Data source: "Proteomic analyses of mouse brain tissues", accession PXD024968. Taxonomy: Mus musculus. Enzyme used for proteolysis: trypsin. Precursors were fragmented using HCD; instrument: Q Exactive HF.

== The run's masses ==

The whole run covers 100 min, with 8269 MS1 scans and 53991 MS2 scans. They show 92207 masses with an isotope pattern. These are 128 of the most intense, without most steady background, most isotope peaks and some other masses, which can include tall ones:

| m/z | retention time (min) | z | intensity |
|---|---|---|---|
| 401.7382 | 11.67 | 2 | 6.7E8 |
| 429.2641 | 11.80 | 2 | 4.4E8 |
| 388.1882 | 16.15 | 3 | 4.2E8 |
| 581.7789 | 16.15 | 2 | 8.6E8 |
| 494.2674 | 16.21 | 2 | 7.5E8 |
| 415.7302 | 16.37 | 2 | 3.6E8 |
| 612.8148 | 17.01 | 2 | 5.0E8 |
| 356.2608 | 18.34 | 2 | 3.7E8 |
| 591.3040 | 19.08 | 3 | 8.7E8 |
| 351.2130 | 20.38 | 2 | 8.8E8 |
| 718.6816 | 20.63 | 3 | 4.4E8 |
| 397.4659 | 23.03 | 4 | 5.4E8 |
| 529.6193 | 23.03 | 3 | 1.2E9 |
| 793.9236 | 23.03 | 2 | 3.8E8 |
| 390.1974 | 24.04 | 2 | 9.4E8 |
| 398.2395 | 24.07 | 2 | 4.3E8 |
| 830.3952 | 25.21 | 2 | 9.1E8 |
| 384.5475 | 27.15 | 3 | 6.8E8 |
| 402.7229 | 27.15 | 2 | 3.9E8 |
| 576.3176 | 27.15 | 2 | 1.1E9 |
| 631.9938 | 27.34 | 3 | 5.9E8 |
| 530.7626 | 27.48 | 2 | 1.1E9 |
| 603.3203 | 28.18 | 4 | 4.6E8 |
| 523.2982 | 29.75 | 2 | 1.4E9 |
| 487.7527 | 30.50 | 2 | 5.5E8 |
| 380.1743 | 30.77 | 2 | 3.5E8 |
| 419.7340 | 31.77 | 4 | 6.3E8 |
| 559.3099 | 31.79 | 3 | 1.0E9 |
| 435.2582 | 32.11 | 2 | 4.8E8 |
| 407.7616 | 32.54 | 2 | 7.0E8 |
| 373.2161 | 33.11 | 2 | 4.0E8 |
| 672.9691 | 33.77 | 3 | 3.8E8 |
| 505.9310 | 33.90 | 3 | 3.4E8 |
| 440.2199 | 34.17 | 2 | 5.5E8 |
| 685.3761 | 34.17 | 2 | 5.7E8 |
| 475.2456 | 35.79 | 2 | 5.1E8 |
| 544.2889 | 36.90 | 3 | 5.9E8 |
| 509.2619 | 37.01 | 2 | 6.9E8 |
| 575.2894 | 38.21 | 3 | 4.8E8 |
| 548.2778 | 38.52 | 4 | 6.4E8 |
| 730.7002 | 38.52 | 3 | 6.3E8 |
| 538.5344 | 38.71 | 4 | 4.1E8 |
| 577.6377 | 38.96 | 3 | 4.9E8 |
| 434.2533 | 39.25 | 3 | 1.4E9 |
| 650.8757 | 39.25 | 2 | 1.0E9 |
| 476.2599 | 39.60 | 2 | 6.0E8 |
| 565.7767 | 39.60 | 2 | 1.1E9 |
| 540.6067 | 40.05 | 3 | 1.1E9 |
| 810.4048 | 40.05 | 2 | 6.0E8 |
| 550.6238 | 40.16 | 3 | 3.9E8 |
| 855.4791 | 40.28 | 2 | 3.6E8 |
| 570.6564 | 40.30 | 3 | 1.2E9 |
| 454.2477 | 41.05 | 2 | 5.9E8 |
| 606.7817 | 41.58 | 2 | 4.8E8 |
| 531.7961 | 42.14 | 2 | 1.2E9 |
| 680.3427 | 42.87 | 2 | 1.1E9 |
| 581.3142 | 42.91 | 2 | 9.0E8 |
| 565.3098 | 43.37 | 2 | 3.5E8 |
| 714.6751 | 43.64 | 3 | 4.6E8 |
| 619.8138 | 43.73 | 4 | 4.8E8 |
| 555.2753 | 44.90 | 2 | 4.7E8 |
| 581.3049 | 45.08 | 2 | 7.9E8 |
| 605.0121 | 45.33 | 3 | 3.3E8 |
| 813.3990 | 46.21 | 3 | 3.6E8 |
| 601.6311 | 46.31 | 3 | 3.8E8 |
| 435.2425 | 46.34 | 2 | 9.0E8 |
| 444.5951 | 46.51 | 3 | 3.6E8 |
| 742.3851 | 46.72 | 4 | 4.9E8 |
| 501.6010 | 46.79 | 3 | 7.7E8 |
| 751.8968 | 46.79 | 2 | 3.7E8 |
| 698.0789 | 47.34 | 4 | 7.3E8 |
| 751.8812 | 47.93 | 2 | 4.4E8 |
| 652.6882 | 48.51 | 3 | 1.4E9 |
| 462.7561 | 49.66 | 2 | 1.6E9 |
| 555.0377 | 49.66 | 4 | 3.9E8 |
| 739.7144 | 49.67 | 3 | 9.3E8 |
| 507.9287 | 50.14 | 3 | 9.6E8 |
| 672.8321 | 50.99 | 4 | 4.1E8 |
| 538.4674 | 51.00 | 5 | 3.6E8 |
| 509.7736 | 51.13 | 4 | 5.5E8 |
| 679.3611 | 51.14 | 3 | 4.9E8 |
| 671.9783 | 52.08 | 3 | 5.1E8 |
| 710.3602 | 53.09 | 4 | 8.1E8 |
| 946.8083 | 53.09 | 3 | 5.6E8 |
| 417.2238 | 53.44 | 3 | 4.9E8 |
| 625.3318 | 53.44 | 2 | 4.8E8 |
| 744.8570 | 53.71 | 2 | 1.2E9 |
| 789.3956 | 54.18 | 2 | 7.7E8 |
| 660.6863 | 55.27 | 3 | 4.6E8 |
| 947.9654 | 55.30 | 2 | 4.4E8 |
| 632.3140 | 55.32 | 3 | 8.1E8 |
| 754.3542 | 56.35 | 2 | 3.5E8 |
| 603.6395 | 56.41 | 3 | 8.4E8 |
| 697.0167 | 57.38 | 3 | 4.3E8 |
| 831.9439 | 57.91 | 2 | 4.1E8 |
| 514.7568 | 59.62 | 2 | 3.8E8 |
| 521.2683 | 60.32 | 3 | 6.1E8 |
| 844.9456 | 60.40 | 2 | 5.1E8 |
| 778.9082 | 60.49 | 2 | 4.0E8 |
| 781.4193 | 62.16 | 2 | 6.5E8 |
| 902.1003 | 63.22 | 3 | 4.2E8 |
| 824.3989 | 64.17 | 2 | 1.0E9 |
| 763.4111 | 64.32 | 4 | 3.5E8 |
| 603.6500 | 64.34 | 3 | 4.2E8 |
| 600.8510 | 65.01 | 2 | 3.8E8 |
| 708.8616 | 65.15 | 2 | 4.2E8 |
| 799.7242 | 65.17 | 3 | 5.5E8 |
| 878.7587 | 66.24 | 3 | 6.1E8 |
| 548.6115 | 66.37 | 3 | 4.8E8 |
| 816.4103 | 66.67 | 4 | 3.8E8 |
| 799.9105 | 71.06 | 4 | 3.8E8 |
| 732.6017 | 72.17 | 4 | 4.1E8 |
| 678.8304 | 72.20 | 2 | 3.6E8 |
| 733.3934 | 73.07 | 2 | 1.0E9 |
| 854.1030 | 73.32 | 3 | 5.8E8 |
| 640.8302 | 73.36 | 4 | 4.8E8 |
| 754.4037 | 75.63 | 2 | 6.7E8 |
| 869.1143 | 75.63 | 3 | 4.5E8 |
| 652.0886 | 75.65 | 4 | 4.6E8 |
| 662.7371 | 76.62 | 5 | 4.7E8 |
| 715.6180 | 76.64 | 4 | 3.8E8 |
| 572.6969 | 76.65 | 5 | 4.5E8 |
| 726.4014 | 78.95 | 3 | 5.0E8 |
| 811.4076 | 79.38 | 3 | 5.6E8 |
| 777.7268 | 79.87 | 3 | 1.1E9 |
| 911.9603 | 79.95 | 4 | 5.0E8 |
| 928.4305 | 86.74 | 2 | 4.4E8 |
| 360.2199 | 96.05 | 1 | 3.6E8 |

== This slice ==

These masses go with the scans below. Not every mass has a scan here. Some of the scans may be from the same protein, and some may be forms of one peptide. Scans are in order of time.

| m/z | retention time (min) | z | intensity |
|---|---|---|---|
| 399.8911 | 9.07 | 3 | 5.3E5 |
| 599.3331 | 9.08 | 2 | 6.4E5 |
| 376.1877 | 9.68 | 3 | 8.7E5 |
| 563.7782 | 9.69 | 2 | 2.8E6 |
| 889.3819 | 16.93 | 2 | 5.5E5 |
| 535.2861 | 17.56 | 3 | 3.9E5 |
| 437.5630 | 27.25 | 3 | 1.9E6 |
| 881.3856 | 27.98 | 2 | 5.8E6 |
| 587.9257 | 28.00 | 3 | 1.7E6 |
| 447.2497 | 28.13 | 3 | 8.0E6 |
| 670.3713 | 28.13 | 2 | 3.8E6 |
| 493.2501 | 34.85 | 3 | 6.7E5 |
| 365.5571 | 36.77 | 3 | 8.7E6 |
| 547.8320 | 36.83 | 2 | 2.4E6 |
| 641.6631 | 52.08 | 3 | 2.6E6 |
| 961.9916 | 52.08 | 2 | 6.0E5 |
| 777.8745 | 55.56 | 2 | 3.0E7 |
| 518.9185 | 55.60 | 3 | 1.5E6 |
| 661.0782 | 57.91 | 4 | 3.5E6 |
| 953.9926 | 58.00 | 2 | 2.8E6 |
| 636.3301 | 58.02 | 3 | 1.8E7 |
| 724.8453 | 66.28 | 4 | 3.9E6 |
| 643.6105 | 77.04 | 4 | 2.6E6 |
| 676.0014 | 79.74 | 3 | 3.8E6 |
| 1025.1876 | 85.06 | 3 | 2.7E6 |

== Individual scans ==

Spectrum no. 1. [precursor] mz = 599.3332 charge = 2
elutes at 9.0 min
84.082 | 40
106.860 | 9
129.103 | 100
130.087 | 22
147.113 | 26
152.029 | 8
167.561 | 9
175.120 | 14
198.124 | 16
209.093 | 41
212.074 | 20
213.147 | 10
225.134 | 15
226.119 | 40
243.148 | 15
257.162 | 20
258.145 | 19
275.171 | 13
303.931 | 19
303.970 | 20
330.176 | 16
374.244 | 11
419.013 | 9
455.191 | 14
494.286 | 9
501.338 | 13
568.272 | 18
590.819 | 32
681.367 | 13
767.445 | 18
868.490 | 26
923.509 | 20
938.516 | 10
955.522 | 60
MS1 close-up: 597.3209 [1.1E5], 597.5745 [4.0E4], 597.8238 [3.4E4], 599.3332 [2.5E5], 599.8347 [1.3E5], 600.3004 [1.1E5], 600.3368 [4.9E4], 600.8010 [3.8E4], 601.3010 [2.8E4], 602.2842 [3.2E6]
Sequence: NKSTHEILQK
Chance of being right: 0.99
Other contenders: none
Ion assignments:
84.08,imm. K-17
129.10,y1-18
130.09,y1-17
147.11,y1
225.13,b2-18
226.12,b2-17
243.15,b2
257.16,y2-18
258.15,y2-17
275.17,y2
330.18,b3
455.19,internal STHE
501.34,y4
590.82,precursor-17^2+
767.45,y6
868.49,y7
923.51,b8
955.52,y8

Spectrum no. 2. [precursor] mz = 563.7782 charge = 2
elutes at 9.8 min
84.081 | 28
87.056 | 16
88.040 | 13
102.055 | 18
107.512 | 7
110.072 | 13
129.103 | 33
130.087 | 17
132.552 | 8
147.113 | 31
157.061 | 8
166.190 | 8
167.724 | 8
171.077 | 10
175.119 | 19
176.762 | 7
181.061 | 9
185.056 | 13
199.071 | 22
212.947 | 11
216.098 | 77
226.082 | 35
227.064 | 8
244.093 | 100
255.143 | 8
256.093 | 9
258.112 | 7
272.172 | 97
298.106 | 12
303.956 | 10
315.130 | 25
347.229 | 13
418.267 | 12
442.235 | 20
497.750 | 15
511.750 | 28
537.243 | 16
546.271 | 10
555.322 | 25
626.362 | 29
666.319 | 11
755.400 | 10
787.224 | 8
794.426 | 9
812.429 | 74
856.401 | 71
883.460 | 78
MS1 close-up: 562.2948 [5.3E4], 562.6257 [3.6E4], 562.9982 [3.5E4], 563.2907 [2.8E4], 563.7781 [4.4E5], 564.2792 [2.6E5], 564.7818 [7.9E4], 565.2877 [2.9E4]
Sequence: NEAGEAHASIK
Chance of being right: 0.99
Other contenders: none
Ion assignments:
84.08,imm. K-17
87.06,a1
102.06,imm. E
110.07,imm. H
129.10,y1-18
130.09,y1-17
147.11,y1
216.10,a2
226.08,b2-18
227.06,b2-17
244.09,b2
298.11,b3-17
315.13,b3
347.23,y3
418.27,y4
442.24,y9^2+
497.75,y10-18^2+
555.32,y5
626.36,y6
755.40,y7
812.43,y8
883.46,y9

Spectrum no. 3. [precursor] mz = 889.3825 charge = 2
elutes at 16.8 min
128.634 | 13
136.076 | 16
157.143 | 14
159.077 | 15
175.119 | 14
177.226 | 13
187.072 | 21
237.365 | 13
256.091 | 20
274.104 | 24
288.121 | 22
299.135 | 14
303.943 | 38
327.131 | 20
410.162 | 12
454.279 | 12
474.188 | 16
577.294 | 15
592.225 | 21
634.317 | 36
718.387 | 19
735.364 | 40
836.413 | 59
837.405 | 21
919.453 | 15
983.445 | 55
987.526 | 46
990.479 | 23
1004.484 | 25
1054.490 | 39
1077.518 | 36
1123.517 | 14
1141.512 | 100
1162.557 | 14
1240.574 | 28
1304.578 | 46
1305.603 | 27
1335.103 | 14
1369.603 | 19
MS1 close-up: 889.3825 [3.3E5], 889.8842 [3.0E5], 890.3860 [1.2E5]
Sequence: ADSAEYSAM[+15.9949]TTGGQSSAK
Chance of being right: 0.99
Other contenders: none
Ion assignments:
136.08,imm. Y
159.08,a2
187.07,b2
256.09,b3-18
274.10,b3
288.12,internal SAE
327.13,b4-18
474.19,b5
577.29,y6
634.32,y7
735.36,y8
836.41,y9
919.45,y10-64
983.45,y10
1054.49,y11
1077.52,y12-64
1123.52,y12-18
1141.51,y12
1304.58,y13

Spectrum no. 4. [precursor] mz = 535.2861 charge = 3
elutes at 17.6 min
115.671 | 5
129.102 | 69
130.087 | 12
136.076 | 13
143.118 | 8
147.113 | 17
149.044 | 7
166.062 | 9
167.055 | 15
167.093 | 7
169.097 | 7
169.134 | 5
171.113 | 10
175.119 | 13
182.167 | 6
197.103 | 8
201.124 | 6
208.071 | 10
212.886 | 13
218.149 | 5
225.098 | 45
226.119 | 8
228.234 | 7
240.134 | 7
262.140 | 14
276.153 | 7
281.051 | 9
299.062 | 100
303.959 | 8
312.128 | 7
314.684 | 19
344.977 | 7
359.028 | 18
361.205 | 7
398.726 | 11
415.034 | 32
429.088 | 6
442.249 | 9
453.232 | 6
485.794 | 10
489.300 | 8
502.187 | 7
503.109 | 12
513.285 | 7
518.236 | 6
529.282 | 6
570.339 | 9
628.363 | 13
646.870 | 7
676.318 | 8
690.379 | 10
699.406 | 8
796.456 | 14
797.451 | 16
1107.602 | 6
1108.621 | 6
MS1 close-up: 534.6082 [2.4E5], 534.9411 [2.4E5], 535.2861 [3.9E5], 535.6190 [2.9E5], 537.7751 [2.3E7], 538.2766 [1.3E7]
Sequence: SHSGKYDLQVKVDK
Chance of being right: 0.99
Other contenders: none
Ion assignments:
129.10,y1-18
130.09,y1-17
136.08,imm. Y
147.11,y1
197.10,a2
225.10,b2
262.14,y2
312.13,b3
361.21,y3
489.30,y4
529.28,precursor-18^3+
646.87,y11^2+
690.38,y12^2+
699.41,y6-17
1107.60,y9

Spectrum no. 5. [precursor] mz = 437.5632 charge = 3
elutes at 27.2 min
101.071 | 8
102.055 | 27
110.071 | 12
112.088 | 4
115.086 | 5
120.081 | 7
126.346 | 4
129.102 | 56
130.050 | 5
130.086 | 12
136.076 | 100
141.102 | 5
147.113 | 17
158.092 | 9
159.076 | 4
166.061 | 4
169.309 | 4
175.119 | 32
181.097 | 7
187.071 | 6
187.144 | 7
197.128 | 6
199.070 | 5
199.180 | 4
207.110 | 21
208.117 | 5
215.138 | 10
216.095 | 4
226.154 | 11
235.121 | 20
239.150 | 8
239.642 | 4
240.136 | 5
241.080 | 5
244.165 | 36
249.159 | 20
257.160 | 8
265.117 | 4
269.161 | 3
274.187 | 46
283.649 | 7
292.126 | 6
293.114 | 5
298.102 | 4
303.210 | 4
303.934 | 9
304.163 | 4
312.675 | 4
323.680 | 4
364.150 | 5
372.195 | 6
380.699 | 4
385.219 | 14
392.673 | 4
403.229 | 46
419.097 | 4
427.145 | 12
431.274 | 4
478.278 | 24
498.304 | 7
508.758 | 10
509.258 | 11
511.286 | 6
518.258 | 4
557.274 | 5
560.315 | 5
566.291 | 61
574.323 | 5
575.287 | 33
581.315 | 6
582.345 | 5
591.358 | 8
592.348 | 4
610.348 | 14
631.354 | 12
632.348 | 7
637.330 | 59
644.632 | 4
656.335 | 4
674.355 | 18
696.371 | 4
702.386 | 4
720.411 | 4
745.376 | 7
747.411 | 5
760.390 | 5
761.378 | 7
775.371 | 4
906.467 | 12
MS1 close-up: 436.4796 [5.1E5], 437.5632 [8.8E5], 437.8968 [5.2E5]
Sequence: KM[+15.9949]IEGVAYEVR
Chance of being right: 0.99
Other contenders: none
Ion assignments:
102.06,imm. E
112.09,imm. R-17
136.08,imm. Y
158.09,y1-17
159.08,internal EG-28
175.12,y1
187.07,internal EG
257.16,y2-17
265.12,internal YE-28
274.19,y2
283.65,y4^2+
293.11,internal YE
364.15,internal AYE
372.20,b3-17
385.22,y3-18
403.23,y3
511.29,b5-64
518.26,b4
557.27,b5-18
566.29,y4
575.29,b5
637.33,y5
656.34,b6-18
674.36,b6

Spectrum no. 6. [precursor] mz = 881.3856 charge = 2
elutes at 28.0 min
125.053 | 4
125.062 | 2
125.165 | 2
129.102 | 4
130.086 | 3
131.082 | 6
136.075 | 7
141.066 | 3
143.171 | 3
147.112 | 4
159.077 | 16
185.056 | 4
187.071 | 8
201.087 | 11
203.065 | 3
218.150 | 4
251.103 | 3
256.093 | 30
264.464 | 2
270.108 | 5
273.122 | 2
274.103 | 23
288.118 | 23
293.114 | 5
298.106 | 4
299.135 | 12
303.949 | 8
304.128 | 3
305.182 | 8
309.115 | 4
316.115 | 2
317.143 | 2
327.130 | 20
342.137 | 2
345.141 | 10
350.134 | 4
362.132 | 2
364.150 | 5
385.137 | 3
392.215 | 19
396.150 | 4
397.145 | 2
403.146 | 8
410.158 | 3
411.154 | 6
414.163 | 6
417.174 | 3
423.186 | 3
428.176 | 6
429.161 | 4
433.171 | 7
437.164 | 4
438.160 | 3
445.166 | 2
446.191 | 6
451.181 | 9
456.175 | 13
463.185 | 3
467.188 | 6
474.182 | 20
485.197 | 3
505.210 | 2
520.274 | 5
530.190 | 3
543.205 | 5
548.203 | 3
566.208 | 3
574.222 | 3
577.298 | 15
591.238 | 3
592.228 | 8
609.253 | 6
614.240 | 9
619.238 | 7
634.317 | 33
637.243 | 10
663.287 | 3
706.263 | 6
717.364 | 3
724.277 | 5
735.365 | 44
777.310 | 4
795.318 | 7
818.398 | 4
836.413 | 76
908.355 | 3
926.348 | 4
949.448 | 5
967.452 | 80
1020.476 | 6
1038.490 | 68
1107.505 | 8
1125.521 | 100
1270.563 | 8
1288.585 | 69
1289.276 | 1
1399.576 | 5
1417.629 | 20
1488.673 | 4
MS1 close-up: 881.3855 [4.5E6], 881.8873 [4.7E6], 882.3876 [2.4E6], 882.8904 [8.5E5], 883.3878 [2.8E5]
Against scan 3, the neutral mass is about 15.99 Da lighter. The peaks in common include that scan's b2, b3, b5, y6, y7, y8 and y9. Shifted by that mass: that scan's y10 to 967.45, y11 to 1038.49, y12 to 1125.52, y13 to 1288.59.
Sequence: ADSAEYSAMTTGGQSSAK
Chance of being right: 0.99
Other contenders: none
Ion assignments:
129.10,y1-18
130.09,y1-17
136.08,imm. Y
147.11,y1
159.08,a2
185.06,internal DS-18
187.07,b2
201.09,internal AE
203.07,internal DS
218.15,y2
251.10,internal YS
256.09,b3-18
270.11,internal SAE-18
273.12,internal GQS
274.10,b3
288.12,internal SAE
293.11,internal EY
305.18,y3
327.13,b4-18
345.14,b4
364.15,internal AEY
392.22,y4
403.15,internal DSAE
446.19,a5
451.18,internal SAEY
456.18,b5-18
474.18,b5
520.27,y5
577.30,y6
609.25,a6
619.24,b6-18
634.32,y7
637.24,b6
706.26,b7-18
724.28,b7
735.37,y8
777.31,b8-18
795.32,b8
818.40,y9-18
836.41,y9
908.36,b9-18
926.35,b9
949.45,y10-18
967.45,y10
1020.48,y11-18
1038.49,y11
1107.51,y12-18
1125.52,y12
1270.56,y13-18
1288.59,y13
1417.63,y14
1488.67,y15

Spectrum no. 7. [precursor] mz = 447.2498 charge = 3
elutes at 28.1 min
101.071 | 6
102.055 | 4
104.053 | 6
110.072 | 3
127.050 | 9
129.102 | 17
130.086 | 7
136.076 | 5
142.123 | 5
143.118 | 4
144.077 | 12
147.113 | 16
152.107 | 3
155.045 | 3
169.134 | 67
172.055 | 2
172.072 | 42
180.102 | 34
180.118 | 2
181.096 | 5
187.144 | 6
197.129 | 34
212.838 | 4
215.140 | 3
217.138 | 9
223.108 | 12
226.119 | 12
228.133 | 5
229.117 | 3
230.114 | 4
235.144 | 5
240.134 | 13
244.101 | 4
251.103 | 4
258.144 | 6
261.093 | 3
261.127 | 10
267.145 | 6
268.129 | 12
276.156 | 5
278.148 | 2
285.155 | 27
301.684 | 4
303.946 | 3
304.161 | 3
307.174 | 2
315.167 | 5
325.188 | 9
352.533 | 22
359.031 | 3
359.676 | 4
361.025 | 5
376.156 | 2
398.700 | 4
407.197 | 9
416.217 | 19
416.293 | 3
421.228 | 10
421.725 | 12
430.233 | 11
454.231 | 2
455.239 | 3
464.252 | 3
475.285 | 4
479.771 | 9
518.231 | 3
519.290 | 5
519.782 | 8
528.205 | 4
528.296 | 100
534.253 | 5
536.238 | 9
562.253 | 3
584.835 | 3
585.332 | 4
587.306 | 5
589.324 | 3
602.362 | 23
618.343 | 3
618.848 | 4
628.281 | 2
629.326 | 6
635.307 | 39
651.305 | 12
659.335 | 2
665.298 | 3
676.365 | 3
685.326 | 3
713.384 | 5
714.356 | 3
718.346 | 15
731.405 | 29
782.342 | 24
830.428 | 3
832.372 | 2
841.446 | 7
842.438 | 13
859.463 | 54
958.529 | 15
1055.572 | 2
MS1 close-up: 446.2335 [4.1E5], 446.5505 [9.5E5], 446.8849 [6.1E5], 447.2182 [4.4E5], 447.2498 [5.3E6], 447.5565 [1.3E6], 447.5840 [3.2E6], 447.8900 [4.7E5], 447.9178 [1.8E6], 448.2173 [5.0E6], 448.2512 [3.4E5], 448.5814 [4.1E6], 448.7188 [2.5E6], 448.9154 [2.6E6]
Sequence: NGLPVQEGERLK
Chance of being right: 0.99
Other contenders: none
Ion assignments:
101.07,imm. Q
102.06,imm. E
129.10,y1-18
130.09,y1-17
144.08,a2
147.11,y1
155.05,b2-17
169.13,internal PV-28
172.07,b2
197.13,internal PV
228.13,internal VQ
267.15,b3-18
268.13,b3-17
285.16,b3
301.68,y5^2+
325.19,internal PVQ
352.53,y9^3+
416.29,y3
421.23,y7-18^2+
421.73,y7-17^2+
430.23,y7^2+
454.23,internal PVQE
464.25,b5-17
479.77,y8^2+
519.29,y9-18^2+
519.78,y9-17^2+
528.30,y9^2+
584.84,y10^2+
585.33,y5-17
602.36,y5
713.38,y6-18
731.41,y6
841.45,y7-18
842.44,y7-17
859.46,y7
958.53,y8
1055.57,y9
Probably co-isolated: LM[+15.9949]VEMEK, 2+, precursor 448.22. Ions: b2 261.13, y2 276.16, y3 407.20, y4 536.24, y5 635.31, y6 782.34

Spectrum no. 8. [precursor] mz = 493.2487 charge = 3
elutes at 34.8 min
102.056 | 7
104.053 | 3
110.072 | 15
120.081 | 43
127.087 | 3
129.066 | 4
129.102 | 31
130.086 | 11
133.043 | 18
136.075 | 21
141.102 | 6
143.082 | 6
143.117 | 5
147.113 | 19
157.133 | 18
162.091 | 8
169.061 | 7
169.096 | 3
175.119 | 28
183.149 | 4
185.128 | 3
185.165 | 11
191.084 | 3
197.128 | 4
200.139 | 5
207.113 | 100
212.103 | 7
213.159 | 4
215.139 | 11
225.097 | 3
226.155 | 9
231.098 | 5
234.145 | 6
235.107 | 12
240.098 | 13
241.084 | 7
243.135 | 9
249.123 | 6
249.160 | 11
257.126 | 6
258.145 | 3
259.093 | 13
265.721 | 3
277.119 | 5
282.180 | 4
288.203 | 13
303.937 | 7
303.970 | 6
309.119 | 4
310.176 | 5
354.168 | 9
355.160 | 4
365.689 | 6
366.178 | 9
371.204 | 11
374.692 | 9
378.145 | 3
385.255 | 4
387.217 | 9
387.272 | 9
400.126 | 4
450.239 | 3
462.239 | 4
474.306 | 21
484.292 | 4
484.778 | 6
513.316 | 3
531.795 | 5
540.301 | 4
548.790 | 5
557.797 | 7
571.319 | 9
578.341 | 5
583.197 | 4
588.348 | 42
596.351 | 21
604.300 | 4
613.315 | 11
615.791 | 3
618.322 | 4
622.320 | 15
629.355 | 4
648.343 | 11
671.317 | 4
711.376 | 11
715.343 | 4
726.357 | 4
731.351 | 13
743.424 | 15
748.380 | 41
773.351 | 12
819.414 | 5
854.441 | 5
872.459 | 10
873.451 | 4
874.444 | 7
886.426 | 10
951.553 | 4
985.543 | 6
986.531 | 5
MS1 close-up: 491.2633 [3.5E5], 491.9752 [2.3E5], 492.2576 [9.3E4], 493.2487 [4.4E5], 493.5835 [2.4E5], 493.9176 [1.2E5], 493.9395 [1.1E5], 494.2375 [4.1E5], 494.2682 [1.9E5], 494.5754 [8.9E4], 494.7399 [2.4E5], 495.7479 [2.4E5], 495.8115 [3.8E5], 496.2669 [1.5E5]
Sequence: SFEELEFPKHSK
Chance of being right: 0.99
Other contenders: none
Ion assignments:
102.06,imm. E
110.07,imm. H
120.08,imm. F
129.10,y1-18
130.09,y1-17
147.11,y1
207.11,a2
234.15,y2
235.11,b2
371.20,y3
548.79,y9-18^2+
557.80,y9^2+
578.34,y5-18
596.35,y5
613.32,y10-18^2+
622.32,y10^2+
743.42,y6
854.44,y7-18
872.46,y7
985.54,y8

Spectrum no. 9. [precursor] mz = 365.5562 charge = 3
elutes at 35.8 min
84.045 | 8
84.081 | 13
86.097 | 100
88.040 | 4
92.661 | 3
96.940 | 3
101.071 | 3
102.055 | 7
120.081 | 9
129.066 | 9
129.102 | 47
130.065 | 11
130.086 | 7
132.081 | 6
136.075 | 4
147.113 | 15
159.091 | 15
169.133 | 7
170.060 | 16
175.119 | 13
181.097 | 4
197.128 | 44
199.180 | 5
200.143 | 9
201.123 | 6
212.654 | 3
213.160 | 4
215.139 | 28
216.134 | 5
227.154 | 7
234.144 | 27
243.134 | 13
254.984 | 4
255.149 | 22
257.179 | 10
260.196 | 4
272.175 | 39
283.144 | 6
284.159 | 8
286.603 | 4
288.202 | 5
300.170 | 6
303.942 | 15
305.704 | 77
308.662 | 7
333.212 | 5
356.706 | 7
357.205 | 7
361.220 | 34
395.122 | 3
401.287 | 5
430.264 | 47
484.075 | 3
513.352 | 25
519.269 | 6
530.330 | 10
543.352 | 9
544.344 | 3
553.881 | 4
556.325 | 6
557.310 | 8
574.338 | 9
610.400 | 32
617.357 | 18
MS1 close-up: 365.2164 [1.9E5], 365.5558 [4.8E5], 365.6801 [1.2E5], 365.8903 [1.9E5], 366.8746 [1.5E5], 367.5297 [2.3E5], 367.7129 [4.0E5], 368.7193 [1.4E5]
Sequence: EIIEPPKIR
Chance of being right: 0.95
Other contenders: none
Ion assignments:
84.05,imm. E-18
84.08,imm. K-17
86.10,imm. L/I
102.06,a1
175.12,y1
200.14,y3-17^2+
215.14,a2
243.13,b2
257.18,y4^2+
288.20,y2
305.70,y5^2+
361.22,y6-18^2+
513.35,y4
610.40,y5

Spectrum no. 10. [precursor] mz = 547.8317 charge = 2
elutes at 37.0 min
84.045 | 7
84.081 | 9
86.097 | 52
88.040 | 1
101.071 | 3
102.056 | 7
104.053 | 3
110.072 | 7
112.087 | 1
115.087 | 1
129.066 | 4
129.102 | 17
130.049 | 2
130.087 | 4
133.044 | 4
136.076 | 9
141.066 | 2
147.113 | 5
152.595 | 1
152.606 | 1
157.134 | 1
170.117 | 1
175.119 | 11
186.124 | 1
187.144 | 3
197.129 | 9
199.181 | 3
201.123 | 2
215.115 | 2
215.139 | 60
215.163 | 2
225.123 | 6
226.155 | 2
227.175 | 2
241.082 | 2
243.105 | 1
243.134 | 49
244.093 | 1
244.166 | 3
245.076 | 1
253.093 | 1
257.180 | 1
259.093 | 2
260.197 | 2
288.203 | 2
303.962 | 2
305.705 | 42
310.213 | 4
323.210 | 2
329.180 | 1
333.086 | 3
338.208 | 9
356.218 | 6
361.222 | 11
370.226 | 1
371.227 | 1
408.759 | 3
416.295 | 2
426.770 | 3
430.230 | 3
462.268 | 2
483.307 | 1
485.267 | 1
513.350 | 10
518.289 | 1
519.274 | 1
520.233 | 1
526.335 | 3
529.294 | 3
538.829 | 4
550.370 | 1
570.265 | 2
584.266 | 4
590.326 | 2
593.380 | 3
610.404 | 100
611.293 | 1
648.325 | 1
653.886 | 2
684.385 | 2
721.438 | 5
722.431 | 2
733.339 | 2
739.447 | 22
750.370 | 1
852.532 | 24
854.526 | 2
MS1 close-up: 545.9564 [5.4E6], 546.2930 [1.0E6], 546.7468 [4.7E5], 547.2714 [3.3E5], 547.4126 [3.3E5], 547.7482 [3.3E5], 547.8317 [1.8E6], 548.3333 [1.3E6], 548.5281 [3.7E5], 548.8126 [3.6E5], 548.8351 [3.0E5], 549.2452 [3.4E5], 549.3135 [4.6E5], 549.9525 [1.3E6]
Same neutral mass as scan 9, in a different charge state. Recurring here: scan 9's b2, y1, y2, y4, y4^2+, y5 and y5^2+.
Sequence: EIIEPPKIR
Chance of being right: 0.99
Other contenders: none
Ion assignments:
84.05,imm. E-18
84.08,imm. K-17
86.10,imm. L/I
102.06,a1
112.09,imm. R-17
175.12,y1
199.18,internal II-28
215.14,a2
225.12,b2-18
226.16,internal PK
227.18,internal II
243.13,b2
257.18,y4^2+
288.20,y2
305.71,y5^2+
323.21,internal PPK
338.21,b3-18
356.22,b3
361.22,y6-18^2+
370.23,y6^2+
416.30,y3
426.77,y7^2+
483.31,y8^2+
513.35,y4
538.83,precursor-18^2+
593.38,y5-17
610.40,y5
721.44,y6-18
739.45,y6
852.53,y7

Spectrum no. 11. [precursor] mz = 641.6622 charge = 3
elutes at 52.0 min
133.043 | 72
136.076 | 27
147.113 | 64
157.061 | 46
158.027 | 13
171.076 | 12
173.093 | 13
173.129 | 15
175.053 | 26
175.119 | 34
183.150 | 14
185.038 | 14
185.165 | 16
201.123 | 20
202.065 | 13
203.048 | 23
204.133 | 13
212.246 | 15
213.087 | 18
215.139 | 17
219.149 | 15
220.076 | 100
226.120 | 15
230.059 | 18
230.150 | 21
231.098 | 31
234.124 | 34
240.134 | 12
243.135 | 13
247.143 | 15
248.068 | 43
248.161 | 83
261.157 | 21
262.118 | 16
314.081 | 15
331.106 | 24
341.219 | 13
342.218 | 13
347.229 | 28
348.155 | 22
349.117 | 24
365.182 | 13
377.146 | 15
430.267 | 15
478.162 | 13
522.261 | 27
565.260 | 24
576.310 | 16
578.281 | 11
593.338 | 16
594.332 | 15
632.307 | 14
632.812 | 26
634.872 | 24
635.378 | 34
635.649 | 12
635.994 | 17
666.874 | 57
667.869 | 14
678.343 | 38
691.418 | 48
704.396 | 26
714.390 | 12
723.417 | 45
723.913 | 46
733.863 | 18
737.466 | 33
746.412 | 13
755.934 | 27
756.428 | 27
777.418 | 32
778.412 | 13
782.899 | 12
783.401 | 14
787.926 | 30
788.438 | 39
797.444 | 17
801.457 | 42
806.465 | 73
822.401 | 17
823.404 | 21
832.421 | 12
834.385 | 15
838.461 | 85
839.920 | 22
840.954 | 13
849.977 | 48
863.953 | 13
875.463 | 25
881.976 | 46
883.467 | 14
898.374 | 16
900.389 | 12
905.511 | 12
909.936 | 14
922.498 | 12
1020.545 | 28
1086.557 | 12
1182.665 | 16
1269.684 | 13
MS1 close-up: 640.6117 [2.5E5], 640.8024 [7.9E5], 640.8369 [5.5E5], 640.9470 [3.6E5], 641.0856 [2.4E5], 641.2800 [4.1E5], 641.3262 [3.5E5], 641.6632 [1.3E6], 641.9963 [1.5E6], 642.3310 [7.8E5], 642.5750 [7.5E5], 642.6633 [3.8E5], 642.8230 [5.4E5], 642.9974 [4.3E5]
Sequence: C[+57.0215]STELFVREPPIM[+15.9949]VTK
Chance of being right: 0.99
Other contenders: none
Ion assignments:
133.04,a1
147.11,y1
220.08,a2
230.06,b2-18
230.15,y2-18
248.07,b2
248.16,y2
331.11,b3-18
347.23,y3
349.12,b3
430.27,y4-64
478.16,b4
593.34,y10^2+
634.87,y11-64^2+
635.38,y11-64^2+ 13C
635.65,precursor-18^3+
635.99,precursor-17^3+
666.87,y11^2+
691.42,y12-64^2+
704.40,y6
723.42,y12^2+
723.91,y12^2+ 13C
755.93,y13-64^2+
787.93,y13^2+
801.46,y7
806.47,y14-64^2+
838.46,y14^2+
849.98,y15-64^2+
881.98,y15^2+

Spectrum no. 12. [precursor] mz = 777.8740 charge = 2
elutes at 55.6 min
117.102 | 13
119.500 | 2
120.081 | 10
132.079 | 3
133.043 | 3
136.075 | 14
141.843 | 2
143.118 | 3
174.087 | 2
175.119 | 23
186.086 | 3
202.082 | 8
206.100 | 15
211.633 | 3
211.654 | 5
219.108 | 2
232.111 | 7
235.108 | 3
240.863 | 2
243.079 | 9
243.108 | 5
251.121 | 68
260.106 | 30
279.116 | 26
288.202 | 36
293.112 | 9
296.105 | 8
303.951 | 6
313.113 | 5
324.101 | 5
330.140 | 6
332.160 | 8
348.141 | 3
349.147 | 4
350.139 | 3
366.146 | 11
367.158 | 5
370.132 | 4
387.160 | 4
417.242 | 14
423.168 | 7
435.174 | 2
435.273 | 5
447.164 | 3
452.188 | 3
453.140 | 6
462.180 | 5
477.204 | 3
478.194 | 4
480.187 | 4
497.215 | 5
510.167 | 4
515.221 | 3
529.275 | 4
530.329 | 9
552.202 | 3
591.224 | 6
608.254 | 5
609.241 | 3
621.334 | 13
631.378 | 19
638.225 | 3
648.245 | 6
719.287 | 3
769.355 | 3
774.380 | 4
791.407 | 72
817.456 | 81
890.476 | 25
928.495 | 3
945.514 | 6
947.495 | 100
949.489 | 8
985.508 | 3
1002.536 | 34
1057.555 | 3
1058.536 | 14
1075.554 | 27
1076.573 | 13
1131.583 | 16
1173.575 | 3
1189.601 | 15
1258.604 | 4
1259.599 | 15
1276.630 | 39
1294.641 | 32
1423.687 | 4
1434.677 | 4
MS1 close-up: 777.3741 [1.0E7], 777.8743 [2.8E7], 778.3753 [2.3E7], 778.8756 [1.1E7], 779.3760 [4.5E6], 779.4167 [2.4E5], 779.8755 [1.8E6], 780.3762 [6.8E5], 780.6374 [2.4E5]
Sequence: MFSNQGVC[+57.0215]TLEIR
Chance of being right: 0.99
Other contenders: none
Ion assignments:
120.08,imm. F
133.04,imm. C(cam)
174.09,internal SN-28
175.12,y1
186.09,internal QG
202.08,internal SN
232.11,internal VC[+57.0215]-28
235.11,internal FS
243.11,internal NQ
251.12,a2
260.11,internal VC[+57.0215]
279.12,b2
288.20,y2
330.14,internal SNQ
348.14,b3-18
349.15,internal FSN
366.15,b3
387.16,internal SNQG
417.24,y3
462.18,b4-18
480.19,b4
529.28,y9-18^2+
530.33,y4
591.22,b5-17
608.25,b5
631.38,y5
648.25,b6-17
769.36,precursor-17^2+
774.38,y6-17
791.41,y6
890.48,y7
947.50,y8
1057.56,y9-18
1058.54,y9-17
1075.55,y9
1189.60,y10
1258.60,y11-18
1259.60,y11-17
1276.63,y11
1423.69,y12

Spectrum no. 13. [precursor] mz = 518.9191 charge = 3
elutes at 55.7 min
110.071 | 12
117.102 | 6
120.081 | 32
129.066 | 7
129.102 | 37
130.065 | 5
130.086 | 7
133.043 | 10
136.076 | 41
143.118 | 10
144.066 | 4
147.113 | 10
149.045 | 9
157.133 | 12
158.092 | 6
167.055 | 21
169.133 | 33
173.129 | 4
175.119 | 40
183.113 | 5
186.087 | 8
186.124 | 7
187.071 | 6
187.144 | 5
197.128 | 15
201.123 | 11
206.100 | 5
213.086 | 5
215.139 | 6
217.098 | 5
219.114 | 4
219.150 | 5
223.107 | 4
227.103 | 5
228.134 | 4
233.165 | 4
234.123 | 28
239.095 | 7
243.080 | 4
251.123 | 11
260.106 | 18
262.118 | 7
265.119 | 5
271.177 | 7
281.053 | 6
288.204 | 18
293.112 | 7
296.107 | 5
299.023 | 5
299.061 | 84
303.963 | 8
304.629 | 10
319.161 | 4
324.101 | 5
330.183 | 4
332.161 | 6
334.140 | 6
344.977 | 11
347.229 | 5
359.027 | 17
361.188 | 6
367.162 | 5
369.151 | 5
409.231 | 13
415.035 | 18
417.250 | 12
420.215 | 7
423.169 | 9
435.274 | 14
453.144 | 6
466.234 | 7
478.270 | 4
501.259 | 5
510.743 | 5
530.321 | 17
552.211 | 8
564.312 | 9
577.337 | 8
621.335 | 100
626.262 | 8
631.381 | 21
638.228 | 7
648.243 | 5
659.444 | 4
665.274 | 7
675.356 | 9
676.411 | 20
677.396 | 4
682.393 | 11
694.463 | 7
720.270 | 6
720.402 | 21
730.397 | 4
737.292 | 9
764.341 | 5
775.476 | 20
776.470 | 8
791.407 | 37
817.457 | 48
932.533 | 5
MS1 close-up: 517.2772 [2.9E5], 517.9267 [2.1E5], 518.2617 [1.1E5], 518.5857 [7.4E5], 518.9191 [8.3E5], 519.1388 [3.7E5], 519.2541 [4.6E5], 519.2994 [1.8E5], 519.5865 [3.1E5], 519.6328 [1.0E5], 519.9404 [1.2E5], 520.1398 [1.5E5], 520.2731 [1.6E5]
Same neutral mass as scan 12, at another charge and at about the same time. Recurring here: scan 12's y1, y2, y3, y4, y5 and y6.
Sequence: MFSNQGVC[+57.0215]TLEIR
Chance of being right: 0.99
Other contenders: none
Ion assignments:
120.08,imm. F
133.04,imm. C(cam)
158.09,y1-17
175.12,y1
251.12,a2
271.18,y2-17
288.20,y2
417.25,y3
530.32,y4
631.38,y5
648.24,b6-17
665.27,b6
764.34,b7
791.41,y6
Probably co-isolated: VC[+57.0215]YEGQPVGEFIR, 3+, precursor 518.59. Ions: b2 260.11, b3 423.17, y3 435.27, b4 552.21, y4 564.31, y5 621.34, y6 720.40, b6 737.29, y7 817.46

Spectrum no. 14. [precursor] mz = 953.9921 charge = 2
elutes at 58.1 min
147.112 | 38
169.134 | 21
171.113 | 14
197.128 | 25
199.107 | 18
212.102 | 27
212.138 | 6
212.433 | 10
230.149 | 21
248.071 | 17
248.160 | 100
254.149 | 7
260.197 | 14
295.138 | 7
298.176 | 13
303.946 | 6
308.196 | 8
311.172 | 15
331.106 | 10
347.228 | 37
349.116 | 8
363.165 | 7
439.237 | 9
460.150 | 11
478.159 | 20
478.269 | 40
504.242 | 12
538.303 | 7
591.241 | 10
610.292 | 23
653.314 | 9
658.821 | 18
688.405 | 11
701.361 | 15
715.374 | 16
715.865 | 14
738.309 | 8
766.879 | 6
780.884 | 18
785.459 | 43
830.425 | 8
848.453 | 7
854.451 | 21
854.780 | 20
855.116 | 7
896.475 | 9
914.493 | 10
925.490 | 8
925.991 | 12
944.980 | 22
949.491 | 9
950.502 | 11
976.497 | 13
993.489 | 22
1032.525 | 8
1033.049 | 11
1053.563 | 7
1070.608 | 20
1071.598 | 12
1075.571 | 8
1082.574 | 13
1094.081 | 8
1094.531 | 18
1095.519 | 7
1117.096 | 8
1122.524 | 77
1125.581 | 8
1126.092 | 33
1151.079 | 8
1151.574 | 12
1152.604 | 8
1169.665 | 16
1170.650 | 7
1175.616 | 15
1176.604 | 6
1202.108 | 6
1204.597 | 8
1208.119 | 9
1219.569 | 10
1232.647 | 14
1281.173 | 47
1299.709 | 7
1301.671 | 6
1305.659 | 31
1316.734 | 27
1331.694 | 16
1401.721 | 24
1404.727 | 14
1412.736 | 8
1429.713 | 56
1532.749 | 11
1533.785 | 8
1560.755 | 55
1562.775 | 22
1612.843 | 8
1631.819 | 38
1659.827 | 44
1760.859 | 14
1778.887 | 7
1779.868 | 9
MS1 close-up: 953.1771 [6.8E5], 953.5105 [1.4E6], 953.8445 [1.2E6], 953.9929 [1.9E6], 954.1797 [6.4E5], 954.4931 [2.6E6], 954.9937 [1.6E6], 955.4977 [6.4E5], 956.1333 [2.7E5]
Relative to scan 11, this peptide measures about 16.00 Da lighter. Recurring here: scan 11's b2, b3, b4, y1, y2 and y3. Shifted by that mass: that scan's y6 to 688.41, y7 to 785.46.
Sequence: C[+57.0215]STELFVREPPIMVTK
Chance of being right: 0.99
Other contenders: none
Ion assignments:
147.11,y1
230.15,y2-18
248.07,b2
248.16,y2
308.20,internal PPI
331.11,b3-18
347.23,y3
349.12,b3
439.24,internal PPIM
460.15,b4-18
478.16,b4
478.27,y4
538.30,internal PPIMV
591.24,b5
610.29,b10^2+
658.82,b11^2+
688.41,y6
715.37,b12^2+
738.31,b6
780.88,b13^2+
785.46,y7
830.43,b14^2+
896.48,y8-18
914.49,y8
944.98,precursor-18^2+
993.49,b8
1053.56,y9-17
1070.61,y9
1094.53,a9
1122.52,b9
1169.67,y10
1219.57,b10
1299.71,y11-17
1316.73,y11
1401.72,a12
1429.71,b12
1532.75,a13
1560.76,b13
1631.82,a14
1659.83,b14
1760.86,b15

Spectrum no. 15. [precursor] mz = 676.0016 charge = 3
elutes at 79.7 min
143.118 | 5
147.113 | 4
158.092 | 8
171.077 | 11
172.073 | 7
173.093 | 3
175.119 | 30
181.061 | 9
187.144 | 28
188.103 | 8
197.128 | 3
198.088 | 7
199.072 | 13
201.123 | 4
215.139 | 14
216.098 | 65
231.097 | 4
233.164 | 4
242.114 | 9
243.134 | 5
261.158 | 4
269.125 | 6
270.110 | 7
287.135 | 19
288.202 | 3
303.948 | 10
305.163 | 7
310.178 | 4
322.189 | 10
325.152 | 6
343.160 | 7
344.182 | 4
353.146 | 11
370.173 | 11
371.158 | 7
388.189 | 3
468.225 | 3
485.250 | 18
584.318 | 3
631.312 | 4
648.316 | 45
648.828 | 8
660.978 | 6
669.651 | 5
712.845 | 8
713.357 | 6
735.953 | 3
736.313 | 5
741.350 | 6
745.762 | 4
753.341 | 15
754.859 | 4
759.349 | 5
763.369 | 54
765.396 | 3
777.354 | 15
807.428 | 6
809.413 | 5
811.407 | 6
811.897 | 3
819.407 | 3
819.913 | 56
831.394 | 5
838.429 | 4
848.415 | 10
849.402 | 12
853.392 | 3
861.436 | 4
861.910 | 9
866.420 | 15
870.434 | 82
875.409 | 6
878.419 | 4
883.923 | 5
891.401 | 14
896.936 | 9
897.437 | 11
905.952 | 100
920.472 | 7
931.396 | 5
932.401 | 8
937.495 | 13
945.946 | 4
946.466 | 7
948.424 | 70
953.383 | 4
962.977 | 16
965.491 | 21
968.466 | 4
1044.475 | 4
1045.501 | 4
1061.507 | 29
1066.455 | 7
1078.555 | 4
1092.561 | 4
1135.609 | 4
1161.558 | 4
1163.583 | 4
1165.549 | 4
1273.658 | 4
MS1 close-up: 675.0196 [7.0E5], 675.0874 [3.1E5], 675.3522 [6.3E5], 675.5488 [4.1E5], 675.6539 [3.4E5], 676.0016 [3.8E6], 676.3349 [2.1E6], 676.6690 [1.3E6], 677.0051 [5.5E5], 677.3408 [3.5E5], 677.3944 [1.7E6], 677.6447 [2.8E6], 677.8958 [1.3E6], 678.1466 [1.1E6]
Sequence: TNATITELVIGNEYYFR and a sodium ion in place of a proton (+21.982 Da), position not fixed by the fragments
Chance of being right: 0.90
Other contenders: none
Ion assignments:
158.09,y1-17
172.07,internal GN
173.09,internal AT
175.12,y1
187.14,internal TI-28
188.10,a2
197.13,internal TI-18
198.09,b2-18
199.07,b2-17
215.14,internal TI
216.10,b2
243.13,y3^2+
269.13,b3-18
270.11,b3-17
287.14,b3
305.16,y2-17
322.19,y2
370.17,b4-18
371.16,b4-17
388.19,b4
468.23,y3-17
485.25,y3
648.32,y4
712.85,y11^2+
736.31,b7-17
753.34,b7
754.86,y12-17^2+
759.35,y5-18
763.37,y12^2+
777.35,y5
811.41,y13-17^2+
819.91,y13^2+
838.43,a8
848.42,b8-18
849.40,b8-17
861.44,y14-18^2+
861.91,y14-17^2+
866.42,b8
870.43,y14^2+
891.40,y6
896.94,y15-18^2+
897.44,y15-17^2+
905.95,y15^2+
931.40,y7-17
937.50,a9
948.42,y7
962.98,y16^2+
965.49,b9
1044.48,y8-17
1061.51,y8
1135.61,b11
1273.66,y10

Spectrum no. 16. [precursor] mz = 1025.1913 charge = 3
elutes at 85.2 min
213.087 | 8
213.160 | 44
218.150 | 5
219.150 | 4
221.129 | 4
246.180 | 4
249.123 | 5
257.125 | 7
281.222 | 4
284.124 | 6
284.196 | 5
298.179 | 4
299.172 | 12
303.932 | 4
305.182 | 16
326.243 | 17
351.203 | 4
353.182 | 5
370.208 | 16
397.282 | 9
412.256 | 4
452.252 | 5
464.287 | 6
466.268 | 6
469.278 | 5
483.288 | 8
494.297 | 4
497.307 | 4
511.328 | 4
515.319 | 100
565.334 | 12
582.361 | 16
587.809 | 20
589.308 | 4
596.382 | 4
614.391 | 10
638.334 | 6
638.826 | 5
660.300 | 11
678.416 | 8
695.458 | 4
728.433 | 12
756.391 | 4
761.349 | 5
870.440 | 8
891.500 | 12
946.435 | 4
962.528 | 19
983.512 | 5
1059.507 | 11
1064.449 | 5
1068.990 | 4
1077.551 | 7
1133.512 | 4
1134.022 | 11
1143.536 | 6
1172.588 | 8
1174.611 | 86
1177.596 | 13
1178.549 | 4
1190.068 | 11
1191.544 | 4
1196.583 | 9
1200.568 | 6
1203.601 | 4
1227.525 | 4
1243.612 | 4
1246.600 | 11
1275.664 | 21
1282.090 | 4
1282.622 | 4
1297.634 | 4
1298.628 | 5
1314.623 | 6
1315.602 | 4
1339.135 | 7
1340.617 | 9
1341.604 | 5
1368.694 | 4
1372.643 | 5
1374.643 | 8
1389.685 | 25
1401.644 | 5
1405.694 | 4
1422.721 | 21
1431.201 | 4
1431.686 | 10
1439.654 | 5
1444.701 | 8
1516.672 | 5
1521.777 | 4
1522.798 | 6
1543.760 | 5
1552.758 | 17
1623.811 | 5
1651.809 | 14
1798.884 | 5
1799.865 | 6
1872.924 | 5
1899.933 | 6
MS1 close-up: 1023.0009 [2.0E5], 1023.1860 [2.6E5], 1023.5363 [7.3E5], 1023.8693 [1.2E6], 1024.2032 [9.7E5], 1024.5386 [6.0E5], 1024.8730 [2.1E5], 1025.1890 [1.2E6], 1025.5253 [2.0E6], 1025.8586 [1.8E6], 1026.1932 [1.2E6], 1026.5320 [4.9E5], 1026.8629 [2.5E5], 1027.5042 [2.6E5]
Sequence: LVIANALIEDEGEYVFTPDAYNVPLSAK + a sodium ion in place of a proton (+21.982 Da) (site open)
Chance of being right: 0.90
Other contenders: none
Ion assignments:
213.09,internal PD
213.16,b2
218.15,y2
221.13,internal FT-28
249.12,internal FT
257.13,internal ANA
284.12,internal PDA
284.20,internal VIA
298.18,internal PLS
299.17,internal IAN
305.18,y3
326.24,b3
370.21,internal IANA
397.28,b4
412.26,internal NALI
494.30,b5-17
497.31,y5-18
511.33,b5
515.32,y5
565.33,b6-17
582.36,b6
587.81,y11^2+
596.38,y6-18
614.39,y6
638.33,y12^2+
660.30,internal PDAYNV
678.42,b7-17
695.46,b7
728.43,y7
891.50,y8
962.53,y9
1068.99,y19^2+
1077.55,y10
1133.51,y20^2+
1134.02,y20^2+ 13C
1174.61,y11
1190.07,y21^2+
1246.60,y22^2+
1275.66,y12
1282.09,y23^2+
1339.14,y24^2+
1372.64,b13-17
1374.64,y25^2+
1389.69,b13
1405.69,y13-17
1422.72,y13
1431.20,y26^2+
1521.78,y14
1552.76,b14
1651.81,b15
1798.88,b16
1899.93,b17

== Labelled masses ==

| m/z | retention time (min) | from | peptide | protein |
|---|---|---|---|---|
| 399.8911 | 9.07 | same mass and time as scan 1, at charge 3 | NKSTHEILQK | Phkb |
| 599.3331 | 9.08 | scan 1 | NKSTHEILQK | Phkb |
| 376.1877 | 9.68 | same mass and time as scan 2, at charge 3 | NEAGEAHASIK | Mybpc1 |
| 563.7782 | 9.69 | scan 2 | NEAGEAHASIK | Mybpc1 |
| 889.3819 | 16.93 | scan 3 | ADSAEYSAM[+15.9949]TTGGQSSAK | Mybpc1 |
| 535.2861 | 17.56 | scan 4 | SHSGKYDLQVKVDK | Mybpc1 |
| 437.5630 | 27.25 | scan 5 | KM[+15.9949]IEGVAYEVR | Mybpc1 |
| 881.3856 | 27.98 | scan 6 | ADSAEYSAMTTGGQSSAK | Mybpc1 |
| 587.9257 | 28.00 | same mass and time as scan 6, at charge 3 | ADSAEYSAMTTGGQSSAK | Mybpc1 |
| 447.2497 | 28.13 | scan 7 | NGLPVQEGERLK | Mybpc1 |
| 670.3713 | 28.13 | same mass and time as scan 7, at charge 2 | NGLPVQEGERLK | Mybpc1 |
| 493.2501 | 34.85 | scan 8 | SFEELEFPKHSK | Phkb |
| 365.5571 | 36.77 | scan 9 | EIIEPPKIR | Mybpc1 |
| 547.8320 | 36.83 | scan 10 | EIIEPPKIR | Mybpc1 |
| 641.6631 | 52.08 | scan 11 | C[+57.0215]STELFVREPPIM[+15.9949]VTK | Mybpc1 |
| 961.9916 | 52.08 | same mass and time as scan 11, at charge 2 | C[+57.0215]STELFVREPPIM[+15.9949]VTK | Mybpc1 |
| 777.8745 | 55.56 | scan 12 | MFSNQGVC[+57.0215]TLEIR | Mybpc1 |
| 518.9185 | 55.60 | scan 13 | MFSNQGVC[+57.0215]TLEIR | Mybpc1 |
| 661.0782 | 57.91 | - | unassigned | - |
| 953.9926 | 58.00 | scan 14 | C[+57.0215]STELFVREPPIMVTK | Mybpc1 |
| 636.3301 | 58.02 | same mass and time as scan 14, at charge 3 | C[+57.0215]STELFVREPPIMVTK | Mybpc1 |
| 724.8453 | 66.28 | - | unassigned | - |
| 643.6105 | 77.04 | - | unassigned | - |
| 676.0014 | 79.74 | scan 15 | TNATITELVIGNEYYFR, carrying a sodium ion in place of a proton (+21.982 Da) at an undetermined site | Mybpc1 |
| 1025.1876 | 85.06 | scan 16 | LVIANALIEDEGEYVFTPDAYNVPLSAK, carrying a sodium ion in place of a proton (+21.982 Da) at an undetermined site | Mybpc1 |

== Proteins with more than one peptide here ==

- Scans 1 and 8: 2 peptides of Phosphorylase b kinase regulatory subunit beta (Phkb, Q7TSH2). These scans cover residues 676-687 and 713-722 of its 1085 residues.
- Scans 2, 3, 4, 5, 6, 7, 9, 10, 11, 12, 13, 14, 15 and 16: 10 peptides of Myosin-binding protein C, slow-type (Mybpc1, A0A571BEN1). These scans cover residues 318-333, 395-412, 454-465, 475-502, 590-600, 670-680, 801-809, 873-886, 957-973 and 1064-1076 of its 1139 residues.